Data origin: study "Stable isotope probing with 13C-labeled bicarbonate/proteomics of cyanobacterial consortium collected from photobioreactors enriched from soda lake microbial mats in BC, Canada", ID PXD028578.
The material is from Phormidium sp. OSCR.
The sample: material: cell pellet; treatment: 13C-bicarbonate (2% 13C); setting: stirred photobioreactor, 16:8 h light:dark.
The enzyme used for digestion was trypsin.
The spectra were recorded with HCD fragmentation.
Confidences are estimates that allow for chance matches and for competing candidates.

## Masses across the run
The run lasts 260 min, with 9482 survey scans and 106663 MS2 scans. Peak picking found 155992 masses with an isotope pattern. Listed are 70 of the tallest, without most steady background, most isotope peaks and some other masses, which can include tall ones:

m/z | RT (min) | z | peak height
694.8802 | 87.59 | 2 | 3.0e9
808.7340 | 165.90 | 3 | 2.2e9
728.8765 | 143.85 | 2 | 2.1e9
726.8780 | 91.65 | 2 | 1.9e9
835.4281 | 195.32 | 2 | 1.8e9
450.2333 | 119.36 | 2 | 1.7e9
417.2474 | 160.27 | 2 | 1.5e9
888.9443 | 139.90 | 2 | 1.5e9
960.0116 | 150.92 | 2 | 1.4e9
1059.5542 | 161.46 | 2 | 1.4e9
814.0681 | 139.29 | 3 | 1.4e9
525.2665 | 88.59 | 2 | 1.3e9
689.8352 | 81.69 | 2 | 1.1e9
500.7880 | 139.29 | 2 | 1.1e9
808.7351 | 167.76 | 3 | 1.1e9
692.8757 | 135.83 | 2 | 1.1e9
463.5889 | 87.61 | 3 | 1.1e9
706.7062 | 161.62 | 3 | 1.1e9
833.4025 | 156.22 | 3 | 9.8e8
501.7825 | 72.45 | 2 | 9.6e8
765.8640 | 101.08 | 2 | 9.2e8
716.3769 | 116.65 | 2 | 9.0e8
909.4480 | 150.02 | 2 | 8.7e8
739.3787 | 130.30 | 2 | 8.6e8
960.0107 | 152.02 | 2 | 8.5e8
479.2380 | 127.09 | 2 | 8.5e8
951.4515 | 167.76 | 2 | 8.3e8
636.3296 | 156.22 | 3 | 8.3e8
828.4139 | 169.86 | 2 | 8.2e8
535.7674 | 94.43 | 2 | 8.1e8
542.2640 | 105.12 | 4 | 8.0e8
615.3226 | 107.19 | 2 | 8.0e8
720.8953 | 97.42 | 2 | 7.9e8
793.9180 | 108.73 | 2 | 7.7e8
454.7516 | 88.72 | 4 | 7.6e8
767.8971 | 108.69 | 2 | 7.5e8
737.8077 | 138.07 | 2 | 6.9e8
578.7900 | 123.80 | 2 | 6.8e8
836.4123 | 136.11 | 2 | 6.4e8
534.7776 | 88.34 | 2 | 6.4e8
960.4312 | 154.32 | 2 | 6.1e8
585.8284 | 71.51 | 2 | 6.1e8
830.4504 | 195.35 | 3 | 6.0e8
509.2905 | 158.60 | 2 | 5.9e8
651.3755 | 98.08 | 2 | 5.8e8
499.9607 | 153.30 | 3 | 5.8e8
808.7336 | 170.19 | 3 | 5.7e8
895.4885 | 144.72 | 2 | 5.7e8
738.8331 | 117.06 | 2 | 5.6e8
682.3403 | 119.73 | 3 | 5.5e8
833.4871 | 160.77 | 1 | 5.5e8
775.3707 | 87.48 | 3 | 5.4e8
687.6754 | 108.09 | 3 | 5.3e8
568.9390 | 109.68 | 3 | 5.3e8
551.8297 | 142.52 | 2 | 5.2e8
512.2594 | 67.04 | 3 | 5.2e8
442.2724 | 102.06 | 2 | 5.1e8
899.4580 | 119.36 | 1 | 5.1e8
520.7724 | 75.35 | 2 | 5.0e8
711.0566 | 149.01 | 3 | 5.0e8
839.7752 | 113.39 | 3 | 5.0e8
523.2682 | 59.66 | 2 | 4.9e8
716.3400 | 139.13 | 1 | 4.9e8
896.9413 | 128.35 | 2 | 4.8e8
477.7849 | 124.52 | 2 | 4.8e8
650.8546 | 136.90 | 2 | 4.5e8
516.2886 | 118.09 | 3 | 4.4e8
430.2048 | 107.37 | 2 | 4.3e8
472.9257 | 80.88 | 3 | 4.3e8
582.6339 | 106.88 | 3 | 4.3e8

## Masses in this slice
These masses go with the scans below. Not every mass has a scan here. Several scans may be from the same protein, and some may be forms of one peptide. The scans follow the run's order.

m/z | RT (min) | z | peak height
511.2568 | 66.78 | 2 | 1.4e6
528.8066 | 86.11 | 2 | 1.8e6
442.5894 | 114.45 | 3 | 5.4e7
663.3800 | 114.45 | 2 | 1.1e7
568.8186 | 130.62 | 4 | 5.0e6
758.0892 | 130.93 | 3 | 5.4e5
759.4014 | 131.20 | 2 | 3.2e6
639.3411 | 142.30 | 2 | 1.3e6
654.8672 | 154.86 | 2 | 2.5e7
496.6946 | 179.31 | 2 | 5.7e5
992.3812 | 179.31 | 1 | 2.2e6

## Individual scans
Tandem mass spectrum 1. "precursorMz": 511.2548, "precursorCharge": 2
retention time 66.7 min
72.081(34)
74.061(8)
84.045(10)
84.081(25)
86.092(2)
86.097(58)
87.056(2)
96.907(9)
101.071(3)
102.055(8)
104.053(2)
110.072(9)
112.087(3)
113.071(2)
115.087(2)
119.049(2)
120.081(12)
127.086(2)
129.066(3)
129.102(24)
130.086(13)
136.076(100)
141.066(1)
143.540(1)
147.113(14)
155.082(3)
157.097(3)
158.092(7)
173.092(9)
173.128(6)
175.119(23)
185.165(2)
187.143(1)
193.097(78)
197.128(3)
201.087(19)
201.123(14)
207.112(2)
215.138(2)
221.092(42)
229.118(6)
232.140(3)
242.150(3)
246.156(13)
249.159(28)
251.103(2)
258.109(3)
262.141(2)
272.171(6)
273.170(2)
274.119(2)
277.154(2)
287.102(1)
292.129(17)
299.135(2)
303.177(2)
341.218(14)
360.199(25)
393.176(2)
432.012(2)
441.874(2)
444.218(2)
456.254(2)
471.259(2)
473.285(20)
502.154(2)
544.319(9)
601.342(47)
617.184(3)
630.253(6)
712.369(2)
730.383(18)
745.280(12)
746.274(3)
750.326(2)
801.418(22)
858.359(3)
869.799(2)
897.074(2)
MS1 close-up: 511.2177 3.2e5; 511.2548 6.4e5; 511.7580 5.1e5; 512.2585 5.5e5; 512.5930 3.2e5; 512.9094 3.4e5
Best candidate: GYAEGALGAGR
Reliability: 0.99
Peaks accounted for:
ion	m/z
imm E-H2O	84.045
imm L/I	86.097
GA-CO internal	101.071
imm E	102.055
imm R-NH3	112.087
GA internal	129.066
imm Y	136.076
y1-NH3	158.092
AE-CO internal	173.092
y1	175.119
a2	193.097
AE internal	201.087
b2	221.092
y2	232.140
GAL internal	242.150
AEG internal	258.109
b3-H2O	274.119
b3	292.129
y3	303.177
y4	360.199
y5-NH3	456.254
y5	473.285
y6	544.319
y7	601.342
y8-H2O	712.369
y8	730.383
y9	801.418

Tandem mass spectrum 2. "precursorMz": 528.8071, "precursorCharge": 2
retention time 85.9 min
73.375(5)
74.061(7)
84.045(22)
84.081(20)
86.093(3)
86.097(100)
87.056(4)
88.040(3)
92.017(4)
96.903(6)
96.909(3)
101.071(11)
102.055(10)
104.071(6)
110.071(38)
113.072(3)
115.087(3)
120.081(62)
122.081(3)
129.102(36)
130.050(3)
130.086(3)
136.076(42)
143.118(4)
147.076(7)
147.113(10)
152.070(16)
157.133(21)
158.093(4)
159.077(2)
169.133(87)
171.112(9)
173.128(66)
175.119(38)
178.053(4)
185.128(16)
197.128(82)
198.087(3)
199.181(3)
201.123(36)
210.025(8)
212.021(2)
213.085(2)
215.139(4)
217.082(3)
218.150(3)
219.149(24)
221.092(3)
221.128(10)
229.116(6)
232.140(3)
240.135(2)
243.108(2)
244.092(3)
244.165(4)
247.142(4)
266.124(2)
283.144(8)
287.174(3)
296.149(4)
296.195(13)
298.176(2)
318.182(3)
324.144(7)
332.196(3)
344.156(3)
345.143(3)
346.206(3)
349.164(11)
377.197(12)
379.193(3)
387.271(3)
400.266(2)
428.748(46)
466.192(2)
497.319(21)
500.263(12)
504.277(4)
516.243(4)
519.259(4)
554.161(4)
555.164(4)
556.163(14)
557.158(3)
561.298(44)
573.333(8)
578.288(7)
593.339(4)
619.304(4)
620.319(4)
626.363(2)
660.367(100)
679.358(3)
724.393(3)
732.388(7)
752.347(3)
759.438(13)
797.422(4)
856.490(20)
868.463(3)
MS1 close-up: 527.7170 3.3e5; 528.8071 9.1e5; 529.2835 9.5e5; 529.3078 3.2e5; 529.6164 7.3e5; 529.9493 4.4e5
Best candidate: SLPVVGSAGAAK
Reliability: 0.99
Peaks accounted for:
ion	m/z
imm K-NH3	84.081
imm L/I	86.097
y1-H2O	129.102
y1-NH3	130.086
y1	147.113
a2	173.128
b2	201.123
y2	218.150
PVV internal	296.195
b3	298.176
y4	346.206
y10++	428.748
y6	504.277
y7	561.298
y8	660.367
y9	759.438
y10	856.490

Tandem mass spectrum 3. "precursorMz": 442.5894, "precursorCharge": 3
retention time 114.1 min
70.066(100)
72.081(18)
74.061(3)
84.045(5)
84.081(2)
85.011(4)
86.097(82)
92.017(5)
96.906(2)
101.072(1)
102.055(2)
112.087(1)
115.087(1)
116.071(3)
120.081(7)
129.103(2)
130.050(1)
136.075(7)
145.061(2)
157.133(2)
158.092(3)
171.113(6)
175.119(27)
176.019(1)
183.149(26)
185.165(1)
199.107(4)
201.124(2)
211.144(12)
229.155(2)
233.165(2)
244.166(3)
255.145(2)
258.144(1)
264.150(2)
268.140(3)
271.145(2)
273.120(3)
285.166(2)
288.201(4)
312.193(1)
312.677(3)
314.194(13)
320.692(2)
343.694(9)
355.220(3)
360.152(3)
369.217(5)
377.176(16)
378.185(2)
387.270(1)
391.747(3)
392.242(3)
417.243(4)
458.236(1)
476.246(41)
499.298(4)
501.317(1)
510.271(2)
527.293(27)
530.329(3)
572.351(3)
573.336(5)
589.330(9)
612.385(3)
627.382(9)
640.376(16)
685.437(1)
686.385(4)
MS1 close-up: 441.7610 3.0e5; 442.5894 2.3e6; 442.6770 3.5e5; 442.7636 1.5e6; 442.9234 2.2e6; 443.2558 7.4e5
Best candidate: QRLELPIVSDR
Reliability: 0.99
Peaks accounted for:
ion	m/z
imm P	70.066
imm V	72.081
imm E-H2O	84.045
imm L/I	86.097
a1	101.072
imm E	102.055
imm R-NH3	112.087
y1-NH3	158.092
y1	175.119
LP-CO internal	183.149
LP internal	211.144
b4-H2O++	255.145
b4++	264.150
b2-NH3	268.140
y2-NH3	273.120
b2	285.166
b5++	320.692
y6++	343.694
y3-NH3	360.152
b6++	369.217
y3	377.176
b7-NH3++	417.243
y4-H2O	458.236
y4	476.246
a4	499.298
b4-NH3	510.271
b4	527.293
y5	589.330
a5	612.385
b5	640.376
y6	686.385

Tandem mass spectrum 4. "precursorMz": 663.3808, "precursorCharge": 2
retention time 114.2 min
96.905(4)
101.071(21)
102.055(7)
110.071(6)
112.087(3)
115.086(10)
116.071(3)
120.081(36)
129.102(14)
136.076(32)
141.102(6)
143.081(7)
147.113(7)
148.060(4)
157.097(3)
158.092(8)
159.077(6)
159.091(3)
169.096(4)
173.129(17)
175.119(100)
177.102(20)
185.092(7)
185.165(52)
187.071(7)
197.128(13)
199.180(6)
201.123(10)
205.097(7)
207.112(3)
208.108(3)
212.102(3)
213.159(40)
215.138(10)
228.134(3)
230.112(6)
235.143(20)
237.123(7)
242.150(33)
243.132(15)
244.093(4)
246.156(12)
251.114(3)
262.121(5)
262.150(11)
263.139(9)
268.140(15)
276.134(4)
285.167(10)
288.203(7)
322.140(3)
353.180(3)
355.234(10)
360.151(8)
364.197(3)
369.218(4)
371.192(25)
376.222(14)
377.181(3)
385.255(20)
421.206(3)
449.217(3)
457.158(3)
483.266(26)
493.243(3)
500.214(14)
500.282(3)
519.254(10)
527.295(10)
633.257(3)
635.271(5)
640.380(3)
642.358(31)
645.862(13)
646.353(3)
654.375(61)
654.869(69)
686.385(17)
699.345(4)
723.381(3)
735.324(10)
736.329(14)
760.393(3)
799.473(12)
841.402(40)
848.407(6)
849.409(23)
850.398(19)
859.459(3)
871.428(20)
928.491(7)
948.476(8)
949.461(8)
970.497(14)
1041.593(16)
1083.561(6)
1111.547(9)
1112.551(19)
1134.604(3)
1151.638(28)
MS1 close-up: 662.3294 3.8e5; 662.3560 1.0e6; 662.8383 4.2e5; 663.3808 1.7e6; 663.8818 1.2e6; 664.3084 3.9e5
The same neutral mass as scan 3, in a different charge state and at about the same time. Recurring here: scan 3's b2, b4, b5, b6++, y1, y3 and y6.
Best candidate: QRLELPIVSDR
Reliability: 0.99
Peaks accounted for:
ion	m/z
a1	101.071
imm E	102.055
imm R-NH3	112.087
y1-NH3	158.092
y1	175.119
b2-NH3	268.140
b2	285.167
y3-NH3	360.151
b6++	369.218
y3	377.181
b4	527.295
b5	640.380
precursor-H2O++	654.375
precursor-NH3++	654.869
y6	686.385
y7	799.473
y9	1041.593
b10-NH3	1134.604
b10	1151.638

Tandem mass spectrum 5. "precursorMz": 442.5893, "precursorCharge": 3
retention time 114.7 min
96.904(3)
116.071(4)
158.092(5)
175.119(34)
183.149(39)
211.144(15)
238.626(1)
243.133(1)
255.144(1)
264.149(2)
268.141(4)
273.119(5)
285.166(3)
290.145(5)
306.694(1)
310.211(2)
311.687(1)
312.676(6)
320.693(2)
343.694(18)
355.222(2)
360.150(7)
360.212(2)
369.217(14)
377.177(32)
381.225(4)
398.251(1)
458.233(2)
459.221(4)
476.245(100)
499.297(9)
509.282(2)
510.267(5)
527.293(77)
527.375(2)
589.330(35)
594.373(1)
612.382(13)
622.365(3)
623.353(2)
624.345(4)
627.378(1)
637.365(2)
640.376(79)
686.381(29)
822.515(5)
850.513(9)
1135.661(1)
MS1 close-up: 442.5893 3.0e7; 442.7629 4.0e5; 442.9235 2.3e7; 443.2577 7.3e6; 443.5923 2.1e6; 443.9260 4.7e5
The same precursor as scan 3. The peaks in common include scan 3's b5++, b6++, y1, y3, y4, y5, y6 and y6++.
Best candidate: QRLELPIVSDR
Reliability: 0.99
Peaks accounted for:
ion	m/z
y1-NH3	158.092
y1	175.119
LP-CO internal	183.149
LP internal	211.144
y4++	238.626
LE internal	243.133
b4-H2O++	255.144
b4++	264.149
b2-NH3	268.141
y2-NH3	273.119
b2	285.166
y2	290.145
PIV internal	310.211
b5-H2O++	311.687
b5++	320.693
y6++	343.694
y3-NH3	360.150
b6-H2O++	360.212
b6++	369.217
y3	377.177
b3-NH3	381.225
b3	398.251
y4-H2O	458.233
y4-NH3	459.221
y4	476.245
a4	499.297
b4-H2O	509.282
b4-NH3	510.267
b4	527.293
y5	589.330
a5	612.382
b5-H2O	622.365
b5-NH3	623.353
b5	640.376
y6	686.381
a7	822.515
b7	850.513

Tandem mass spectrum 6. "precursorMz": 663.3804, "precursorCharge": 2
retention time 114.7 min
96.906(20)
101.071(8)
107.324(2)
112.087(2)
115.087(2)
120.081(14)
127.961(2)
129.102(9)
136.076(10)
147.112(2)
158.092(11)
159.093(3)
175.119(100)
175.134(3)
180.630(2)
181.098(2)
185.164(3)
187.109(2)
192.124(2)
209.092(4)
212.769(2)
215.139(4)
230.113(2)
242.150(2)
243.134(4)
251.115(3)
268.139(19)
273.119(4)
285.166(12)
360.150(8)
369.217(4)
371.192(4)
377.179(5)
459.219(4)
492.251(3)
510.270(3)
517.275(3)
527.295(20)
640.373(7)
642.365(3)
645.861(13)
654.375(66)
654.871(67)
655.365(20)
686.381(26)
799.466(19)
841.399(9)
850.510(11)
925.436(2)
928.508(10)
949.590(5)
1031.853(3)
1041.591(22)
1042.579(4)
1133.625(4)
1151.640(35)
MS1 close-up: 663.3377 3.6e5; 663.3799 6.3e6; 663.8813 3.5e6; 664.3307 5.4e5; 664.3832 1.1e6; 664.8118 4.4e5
The same neutral mass as scan 3, at another charge. Shared peaks include that scan's b2, b4, b5, b6++, y1, y3 and y6.
Best candidate: QRLELPIVSDR
Reliability: 0.99
Peaks accounted for:
ion	m/z
a1	101.071
imm R-NH3	112.087
y1-NH3	158.092
y1	175.119
VS internal	187.109
LE-CO internal	215.139
LE internal	243.134
b2-NH3	268.139
y2-NH3	273.119
b2	285.166
y3-NH3	360.150
b6++	369.217
y3	377.179
y4-NH3	459.219
b4-NH3	510.270
b4	527.295
b5	640.373
precursor-H2O++	654.375
precursor-NH3++	654.871
y6	686.381
y7	799.466
b7	850.510
y8	928.508
b8	949.590
y9	1041.591
b10-H2O	1133.625
b10	1151.640

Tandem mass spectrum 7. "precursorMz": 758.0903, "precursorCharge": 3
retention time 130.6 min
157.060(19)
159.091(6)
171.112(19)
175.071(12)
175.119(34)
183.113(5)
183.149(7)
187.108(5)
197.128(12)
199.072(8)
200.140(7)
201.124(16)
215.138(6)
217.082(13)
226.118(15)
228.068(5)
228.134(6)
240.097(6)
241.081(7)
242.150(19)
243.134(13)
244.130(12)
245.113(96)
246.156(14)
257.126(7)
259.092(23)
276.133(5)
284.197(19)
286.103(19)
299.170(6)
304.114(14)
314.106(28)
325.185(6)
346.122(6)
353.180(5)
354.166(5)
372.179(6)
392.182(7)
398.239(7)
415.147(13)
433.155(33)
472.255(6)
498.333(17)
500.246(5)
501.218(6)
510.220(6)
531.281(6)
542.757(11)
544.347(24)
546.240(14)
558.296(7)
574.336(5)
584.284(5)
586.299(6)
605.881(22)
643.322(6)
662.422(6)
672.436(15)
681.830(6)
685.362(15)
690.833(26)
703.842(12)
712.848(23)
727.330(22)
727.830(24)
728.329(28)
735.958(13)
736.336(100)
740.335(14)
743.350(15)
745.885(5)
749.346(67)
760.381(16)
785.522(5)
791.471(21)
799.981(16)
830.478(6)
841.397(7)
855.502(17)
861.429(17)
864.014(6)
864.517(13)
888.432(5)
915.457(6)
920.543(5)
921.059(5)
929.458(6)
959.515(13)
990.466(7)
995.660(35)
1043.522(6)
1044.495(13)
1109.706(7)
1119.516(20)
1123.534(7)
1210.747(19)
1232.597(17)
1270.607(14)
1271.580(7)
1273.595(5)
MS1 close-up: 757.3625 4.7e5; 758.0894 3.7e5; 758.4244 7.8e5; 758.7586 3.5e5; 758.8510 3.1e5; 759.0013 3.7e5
Best candidate: SSEELQQFITNPIIKPATKK
Reliability: 0.99
Peaks accounted for:
ion	m/z
b2-H2O	157.060
b2	175.071
b3-H2O	286.103
b3	304.114
NPI internal	325.185
SEE internal	346.122
EEL-H2O internal	354.166
EEL internal	372.179
KPAT internal	398.239
b4-H2O	415.147
b4	433.155
y9++	498.333
y5	544.347
b5	546.240
y11++	605.881
y12++	662.422
y6	672.436
y13++	735.958
y7	785.522
y14-NH3++	791.471
y14++	799.981
y15-NH3++	855.502
y15++	864.014
y15++ M+1	864.517
y16++	920.543
y9	995.660
b9-H2O	1044.495
y10	1109.706
y11	1210.747

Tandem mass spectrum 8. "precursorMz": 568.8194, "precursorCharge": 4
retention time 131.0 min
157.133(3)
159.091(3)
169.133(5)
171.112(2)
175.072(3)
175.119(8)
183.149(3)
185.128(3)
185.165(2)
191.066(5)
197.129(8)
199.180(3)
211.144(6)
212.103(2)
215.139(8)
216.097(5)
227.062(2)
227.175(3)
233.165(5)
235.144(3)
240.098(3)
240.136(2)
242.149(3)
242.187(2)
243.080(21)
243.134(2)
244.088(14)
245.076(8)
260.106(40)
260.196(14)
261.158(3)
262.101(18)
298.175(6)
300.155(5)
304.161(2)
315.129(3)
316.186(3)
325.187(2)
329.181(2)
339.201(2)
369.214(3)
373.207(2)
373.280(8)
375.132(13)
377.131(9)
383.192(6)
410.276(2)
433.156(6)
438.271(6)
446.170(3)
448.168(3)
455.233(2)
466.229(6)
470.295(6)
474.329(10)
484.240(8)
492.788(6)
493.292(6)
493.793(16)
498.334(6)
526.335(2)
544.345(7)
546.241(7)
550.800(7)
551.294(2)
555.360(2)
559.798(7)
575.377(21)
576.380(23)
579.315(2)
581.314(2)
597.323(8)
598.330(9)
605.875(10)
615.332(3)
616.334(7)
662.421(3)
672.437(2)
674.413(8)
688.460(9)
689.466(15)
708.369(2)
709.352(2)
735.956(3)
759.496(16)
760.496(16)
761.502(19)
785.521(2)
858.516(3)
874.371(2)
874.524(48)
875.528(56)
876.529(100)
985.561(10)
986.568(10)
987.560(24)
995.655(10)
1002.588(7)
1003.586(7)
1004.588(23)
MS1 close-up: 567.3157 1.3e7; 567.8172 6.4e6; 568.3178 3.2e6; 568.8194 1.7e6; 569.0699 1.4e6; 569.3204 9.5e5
The same neutral mass as scan 7, at another charge and at about the same time. Shared peaks include scan 7's y5, y6, y7, y9, y9++, y11++, y12++ and y13++.
Best candidate: SSEELQQFITNPIIKPATKK
Reliability: 0.90
Peaks accounted for:
ion	m/z
b2	175.072
b4	433.156
y9++	498.334
y5-H2O	526.335
y5	544.345
b5	546.241
y10++	555.360
y11++	605.875
y12++	662.421
y6	672.437
y13++	735.956
y7	785.521
y9	995.655
Probably mixed in: MQDAITTLIK (2+), giving b2 260.106, y2 260.196, y3 373.280, b3 375.132, b4 446.170, y4 474.329, y5 575.377, y6 688.460, y7 759.496, y8 874.524, y9 1002.588

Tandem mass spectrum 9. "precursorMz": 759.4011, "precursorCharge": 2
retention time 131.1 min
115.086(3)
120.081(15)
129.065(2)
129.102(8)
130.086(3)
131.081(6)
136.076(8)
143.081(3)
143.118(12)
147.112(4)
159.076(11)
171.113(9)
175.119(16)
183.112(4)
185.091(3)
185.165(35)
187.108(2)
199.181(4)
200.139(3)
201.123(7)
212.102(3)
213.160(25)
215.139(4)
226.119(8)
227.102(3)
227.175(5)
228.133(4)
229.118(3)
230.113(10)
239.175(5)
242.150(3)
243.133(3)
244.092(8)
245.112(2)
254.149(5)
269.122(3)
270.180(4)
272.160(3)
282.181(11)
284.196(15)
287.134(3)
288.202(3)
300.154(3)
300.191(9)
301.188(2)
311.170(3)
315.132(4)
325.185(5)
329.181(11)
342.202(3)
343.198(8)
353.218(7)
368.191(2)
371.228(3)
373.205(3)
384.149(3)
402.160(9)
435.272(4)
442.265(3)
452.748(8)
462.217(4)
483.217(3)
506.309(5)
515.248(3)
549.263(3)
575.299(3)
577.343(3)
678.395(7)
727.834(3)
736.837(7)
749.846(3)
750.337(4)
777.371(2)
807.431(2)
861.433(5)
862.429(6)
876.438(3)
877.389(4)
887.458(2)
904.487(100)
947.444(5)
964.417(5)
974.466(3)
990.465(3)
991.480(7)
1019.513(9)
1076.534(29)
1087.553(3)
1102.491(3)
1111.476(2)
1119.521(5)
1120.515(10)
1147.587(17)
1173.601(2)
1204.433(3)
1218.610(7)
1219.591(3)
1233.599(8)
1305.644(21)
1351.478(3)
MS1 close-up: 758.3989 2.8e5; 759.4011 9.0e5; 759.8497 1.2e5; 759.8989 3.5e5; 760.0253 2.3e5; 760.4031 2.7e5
Best candidate: VLSAAGDPETAAFIR
Reliability: 0.99
Peaks accounted for:
ion	m/z
AA-CO internal	115.086
imm F	120.081
AG internal	129.065
SA-CO internal	131.081
AA internal	143.081
SA internal	159.076
y1	175.119
LS-H2O internal	183.112
a2	185.165
LS internal	201.123
SAA-H2O internal	212.102
b2	213.160
PE internal	227.102
SAA internal	230.113
AGD internal	244.092
LSA-H2O internal	254.149
LSA internal	272.160
b3-H2O	282.181
SAAG internal	287.134
y2	288.202
b3	300.191
AAGD internal	315.132
LSAA internal	343.198
b4-H2O	353.218
b4	371.228
y3	435.272
b5	442.265
y8++	452.748
y4	506.309
y5	577.343
y6	678.395
y7	807.431
y8-NH3	887.458
y8	904.487
y9	1019.513
y10	1076.534
y11	1147.587
y12	1218.610
y13	1305.644

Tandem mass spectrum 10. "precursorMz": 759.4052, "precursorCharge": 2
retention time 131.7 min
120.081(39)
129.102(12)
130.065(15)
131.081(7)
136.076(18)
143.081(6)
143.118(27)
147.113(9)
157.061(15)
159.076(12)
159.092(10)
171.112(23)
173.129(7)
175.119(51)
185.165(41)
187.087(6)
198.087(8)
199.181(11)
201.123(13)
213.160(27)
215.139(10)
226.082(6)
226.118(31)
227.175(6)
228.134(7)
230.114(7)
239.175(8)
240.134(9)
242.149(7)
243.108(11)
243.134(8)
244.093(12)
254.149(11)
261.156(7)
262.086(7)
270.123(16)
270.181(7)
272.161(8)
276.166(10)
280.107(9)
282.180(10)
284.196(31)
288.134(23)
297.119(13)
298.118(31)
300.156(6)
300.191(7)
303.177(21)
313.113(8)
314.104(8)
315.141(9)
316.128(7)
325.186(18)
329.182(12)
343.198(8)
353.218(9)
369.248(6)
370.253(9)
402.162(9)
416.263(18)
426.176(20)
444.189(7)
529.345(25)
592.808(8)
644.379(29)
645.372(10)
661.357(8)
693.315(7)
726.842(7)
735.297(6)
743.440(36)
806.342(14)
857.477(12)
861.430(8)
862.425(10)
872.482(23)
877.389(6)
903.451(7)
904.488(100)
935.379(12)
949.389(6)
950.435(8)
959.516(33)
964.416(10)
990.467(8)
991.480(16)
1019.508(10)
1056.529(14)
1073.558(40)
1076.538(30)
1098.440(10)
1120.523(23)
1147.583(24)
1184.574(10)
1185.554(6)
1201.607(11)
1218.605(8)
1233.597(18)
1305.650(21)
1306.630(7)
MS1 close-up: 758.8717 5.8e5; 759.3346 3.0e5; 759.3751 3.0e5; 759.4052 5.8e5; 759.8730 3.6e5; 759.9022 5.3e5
The same precursor as scan 9. The peaks in common include scan 9's b3, y1, y8, y9, y10, y11, y12 and y13.
Best candidate: VLSAAGDPETAAFIR
Reliability: 0.99
Peaks accounted for:
ion	m/z
imm F	120.081
y1	175.119
a2	185.165
b2	213.160
SAA internal	230.114
AGD internal	244.093
LSA-H2O internal	254.149
LSA internal	272.161
b3-H2O	282.180
b3	300.191
LSAA internal	343.198
b4-H2O	353.218
y8	904.488
y9	1019.508
y10	1076.538
y11	1147.583
y12	1218.605
y13	1305.650

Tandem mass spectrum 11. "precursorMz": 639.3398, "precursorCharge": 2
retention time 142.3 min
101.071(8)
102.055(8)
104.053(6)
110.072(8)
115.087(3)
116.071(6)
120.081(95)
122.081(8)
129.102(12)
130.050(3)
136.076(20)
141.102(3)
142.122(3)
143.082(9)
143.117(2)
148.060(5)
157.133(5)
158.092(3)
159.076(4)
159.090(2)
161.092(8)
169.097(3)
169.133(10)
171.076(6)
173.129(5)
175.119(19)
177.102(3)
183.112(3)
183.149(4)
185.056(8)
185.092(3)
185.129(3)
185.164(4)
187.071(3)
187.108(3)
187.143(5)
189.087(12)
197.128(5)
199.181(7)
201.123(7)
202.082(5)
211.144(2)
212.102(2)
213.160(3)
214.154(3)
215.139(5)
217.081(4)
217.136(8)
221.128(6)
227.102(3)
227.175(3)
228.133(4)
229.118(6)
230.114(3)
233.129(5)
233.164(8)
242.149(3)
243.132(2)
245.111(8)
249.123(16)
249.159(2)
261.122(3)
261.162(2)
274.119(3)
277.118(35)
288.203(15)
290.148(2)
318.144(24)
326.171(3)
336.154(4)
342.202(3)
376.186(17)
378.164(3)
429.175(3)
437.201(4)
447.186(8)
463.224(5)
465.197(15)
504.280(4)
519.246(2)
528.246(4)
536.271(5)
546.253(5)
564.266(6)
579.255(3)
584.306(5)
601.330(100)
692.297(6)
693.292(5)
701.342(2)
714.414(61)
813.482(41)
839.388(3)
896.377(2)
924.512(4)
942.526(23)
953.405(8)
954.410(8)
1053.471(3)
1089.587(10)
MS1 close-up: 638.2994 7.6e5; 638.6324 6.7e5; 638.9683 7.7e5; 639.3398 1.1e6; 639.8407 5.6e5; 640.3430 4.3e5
Best candidate: STFEVLPSELR
Reliability: 0.99
Peaks accounted for:
ion	m/z
imm E	102.055
imm F	120.081
y1-NH3	158.092
a2	161.092
b2-H2O	171.076
y1	175.119
LP-CO internal	183.149
PS internal	185.092
VL-CO internal	185.164
b2	189.087
EV-CO internal	201.123
LP internal	211.144
VL internal	213.160
EL-CO internal	215.139
SE internal	217.081
TF-CO internal	221.128
EV internal	229.118
EL internal	243.132
TF internal	249.123
FE internal	277.118
y2	288.203
b3-H2O	318.144
b3	336.154
EVL internal	342.202
FEV internal	376.186
TFE internal	378.164
a4	437.201
b4-H2O	447.186
b4	465.197
y4	504.280
a5	536.271
b5-H2O	546.253
b5	564.266
y5-NH3	584.306
y5	601.330
y6	714.414
y7	813.482
y8-H2O	924.512
y8	942.526
y9	1089.587

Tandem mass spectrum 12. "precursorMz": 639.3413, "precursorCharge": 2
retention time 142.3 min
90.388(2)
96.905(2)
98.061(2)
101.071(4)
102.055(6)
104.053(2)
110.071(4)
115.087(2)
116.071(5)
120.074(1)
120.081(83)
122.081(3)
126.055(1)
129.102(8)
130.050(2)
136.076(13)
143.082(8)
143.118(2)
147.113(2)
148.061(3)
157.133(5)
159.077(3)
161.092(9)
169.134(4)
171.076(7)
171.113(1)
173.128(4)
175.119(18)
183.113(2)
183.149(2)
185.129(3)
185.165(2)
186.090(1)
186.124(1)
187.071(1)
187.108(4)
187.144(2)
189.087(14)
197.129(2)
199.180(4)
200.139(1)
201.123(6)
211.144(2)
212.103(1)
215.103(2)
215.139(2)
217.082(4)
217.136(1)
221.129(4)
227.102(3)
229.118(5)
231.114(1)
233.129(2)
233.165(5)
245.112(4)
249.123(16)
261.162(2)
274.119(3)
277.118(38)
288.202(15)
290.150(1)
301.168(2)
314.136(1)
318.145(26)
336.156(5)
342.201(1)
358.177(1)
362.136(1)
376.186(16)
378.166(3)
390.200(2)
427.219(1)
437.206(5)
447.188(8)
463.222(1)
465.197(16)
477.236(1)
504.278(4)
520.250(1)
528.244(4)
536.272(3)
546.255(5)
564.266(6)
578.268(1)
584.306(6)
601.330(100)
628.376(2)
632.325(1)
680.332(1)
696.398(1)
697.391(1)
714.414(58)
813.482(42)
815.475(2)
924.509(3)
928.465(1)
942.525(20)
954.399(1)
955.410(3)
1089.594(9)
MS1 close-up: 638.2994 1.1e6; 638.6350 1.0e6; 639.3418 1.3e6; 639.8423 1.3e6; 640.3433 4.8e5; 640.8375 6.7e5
The same precursor as scan 11 and at about the same time. The peaks in common include scan 11's y1, y2, y4, y5, y6, y7, y8 and y9.
Best candidate: STFEVLPSELR
Reliability: 0.99
Peaks accounted for:
ion	m/z
imm E	102.055
imm F	120.081
a2	161.092
b2-H2O	171.076
y1	175.119
LP-CO internal	183.149
b2	189.087
EV-CO internal	201.123
LP internal	211.144
SE internal	217.082
TF-CO internal	221.129
EV internal	229.118
TF-H2O internal	231.114
TF internal	249.123
FE internal	277.118
y2	288.202
y5++	301.168
PSE internal	314.136
b3-H2O	318.145
b3	336.156
EVL internal	342.201
FEV-H2O internal	358.177
FEV internal	376.186
TFE internal	378.166
LPSE internal	427.219
a4	437.206
b4-H2O	447.188
b4	465.197
TFEV internal	477.236
y4	504.278
a5	536.272
b5-H2O	546.255
b5	564.266
y5-NH3	584.306
y5	601.330
y6-H2O	696.398
y6-NH3	697.391
y6	714.414
y7	813.482
y8-H2O	924.509
y8	942.525
y9	1089.594

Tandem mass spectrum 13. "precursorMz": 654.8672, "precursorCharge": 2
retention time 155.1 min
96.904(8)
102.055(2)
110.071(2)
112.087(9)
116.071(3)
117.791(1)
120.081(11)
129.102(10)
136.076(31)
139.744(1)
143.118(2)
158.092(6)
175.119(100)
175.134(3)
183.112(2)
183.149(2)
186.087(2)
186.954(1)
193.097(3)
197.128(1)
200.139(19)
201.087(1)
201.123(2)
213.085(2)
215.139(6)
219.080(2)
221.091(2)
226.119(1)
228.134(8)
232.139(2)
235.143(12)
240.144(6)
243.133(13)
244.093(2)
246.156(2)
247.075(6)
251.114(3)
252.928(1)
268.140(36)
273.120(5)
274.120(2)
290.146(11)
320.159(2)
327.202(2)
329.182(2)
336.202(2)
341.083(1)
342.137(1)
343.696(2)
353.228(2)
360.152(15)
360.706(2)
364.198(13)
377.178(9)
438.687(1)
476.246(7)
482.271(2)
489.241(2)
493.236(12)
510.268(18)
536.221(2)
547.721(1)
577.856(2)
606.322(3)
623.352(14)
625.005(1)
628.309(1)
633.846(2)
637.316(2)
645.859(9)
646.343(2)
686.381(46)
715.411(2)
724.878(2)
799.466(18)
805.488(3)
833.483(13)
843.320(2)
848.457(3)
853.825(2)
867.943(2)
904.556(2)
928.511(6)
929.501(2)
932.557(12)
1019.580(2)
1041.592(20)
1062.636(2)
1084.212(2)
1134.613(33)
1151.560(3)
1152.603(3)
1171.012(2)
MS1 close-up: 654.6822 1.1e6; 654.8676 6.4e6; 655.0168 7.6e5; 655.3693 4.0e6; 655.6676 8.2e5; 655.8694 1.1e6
Against scan 5, the neutral mass is about 17.03 Da lighter. Recurring here: that scan's y1, y2, y3, y4, y6 and y6++. Moved by the same mass, divided by the ion's charge: scan 5's b2 to 268.140, b4 to 510.268, b5 to 623.352, b6++ to 360.706, b7 to 833.483.
Best candidate: [Gln->pyro-Glu]-QRLELPIVSDR
Reliability: 0.99
Peaks accounted for:
ion	m/z
imm E	102.055
imm R-NH3	112.087
y1-NH3	158.092
y1	175.119
LE-CO internal	215.139
a2	240.144
LE internal	243.133
b2-NH3	251.114
b2	268.140
y2-NH3	273.120
y2	290.146
y6++	343.696
a3	353.228
y3-NH3	360.152
b6++	360.706
b3-NH3	364.198
y3	377.178
y4	476.246
a4	482.271
b4-NH3	493.236
b4	510.268
b5-NH3	606.322
b5	623.352
precursor-H2O++	645.859
y6	686.381
y7	799.466
a7	805.488
b7	833.483
a8	904.556
y8	928.511
b8	932.557
b9	1019.580
y9	1041.592
b10	1134.613

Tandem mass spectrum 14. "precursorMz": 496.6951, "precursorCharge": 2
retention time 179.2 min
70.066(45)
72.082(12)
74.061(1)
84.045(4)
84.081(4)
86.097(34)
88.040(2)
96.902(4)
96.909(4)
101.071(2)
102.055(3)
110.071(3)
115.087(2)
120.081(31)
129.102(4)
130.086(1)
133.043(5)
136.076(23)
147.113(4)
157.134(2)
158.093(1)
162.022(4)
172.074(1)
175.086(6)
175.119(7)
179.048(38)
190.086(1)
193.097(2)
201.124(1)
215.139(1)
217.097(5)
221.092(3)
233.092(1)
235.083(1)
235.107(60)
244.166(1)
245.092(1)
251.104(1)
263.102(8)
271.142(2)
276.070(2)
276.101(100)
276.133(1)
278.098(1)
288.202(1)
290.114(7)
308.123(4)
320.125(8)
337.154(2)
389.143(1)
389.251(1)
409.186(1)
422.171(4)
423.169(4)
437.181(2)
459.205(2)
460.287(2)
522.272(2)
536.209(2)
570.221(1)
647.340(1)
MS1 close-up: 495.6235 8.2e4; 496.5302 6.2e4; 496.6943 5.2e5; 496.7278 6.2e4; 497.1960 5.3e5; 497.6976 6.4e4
Best candidate: DFGYSFPC[Carbamidomethyl]
Reliability: 0.95
Peaks accounted for:
ion	m/z
imm P	70.066
a1	88.040
imm F	120.081
imm C(cam)	133.043
imm Y	136.076
y1	179.048
GY-CO internal	193.097
GY internal	221.092
YS-H2O internal	233.092
a2	235.107
b2-H2O	245.092
YS internal	251.104
b2	263.102
y2	276.101
GYS-H2O internal	290.114
GYS internal	308.123
b3	320.125
y3	423.169
b5	570.221

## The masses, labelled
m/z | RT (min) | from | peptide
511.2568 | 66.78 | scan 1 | GYAEGALGAGR
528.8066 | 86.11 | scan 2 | SLPVVGSAGAAK
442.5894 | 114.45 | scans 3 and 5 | QRLELPIVSDR
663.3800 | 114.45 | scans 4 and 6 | QRLELPIVSDR
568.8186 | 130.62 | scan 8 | SSEELQQFITNPIIKPATKK
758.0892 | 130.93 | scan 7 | SSEELQQFITNPIIKPATKK
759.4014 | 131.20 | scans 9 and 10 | VLSAAGDPETAAFIR
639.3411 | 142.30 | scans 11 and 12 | STFEVLPSELR
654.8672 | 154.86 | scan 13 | [Gln->pyro-Glu]-QRLELPIVSDR
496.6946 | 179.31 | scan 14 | DFGYSFPC[Carbamidomethyl]
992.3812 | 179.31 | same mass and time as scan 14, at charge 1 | DFGYSFPC[Carbamidomethyl]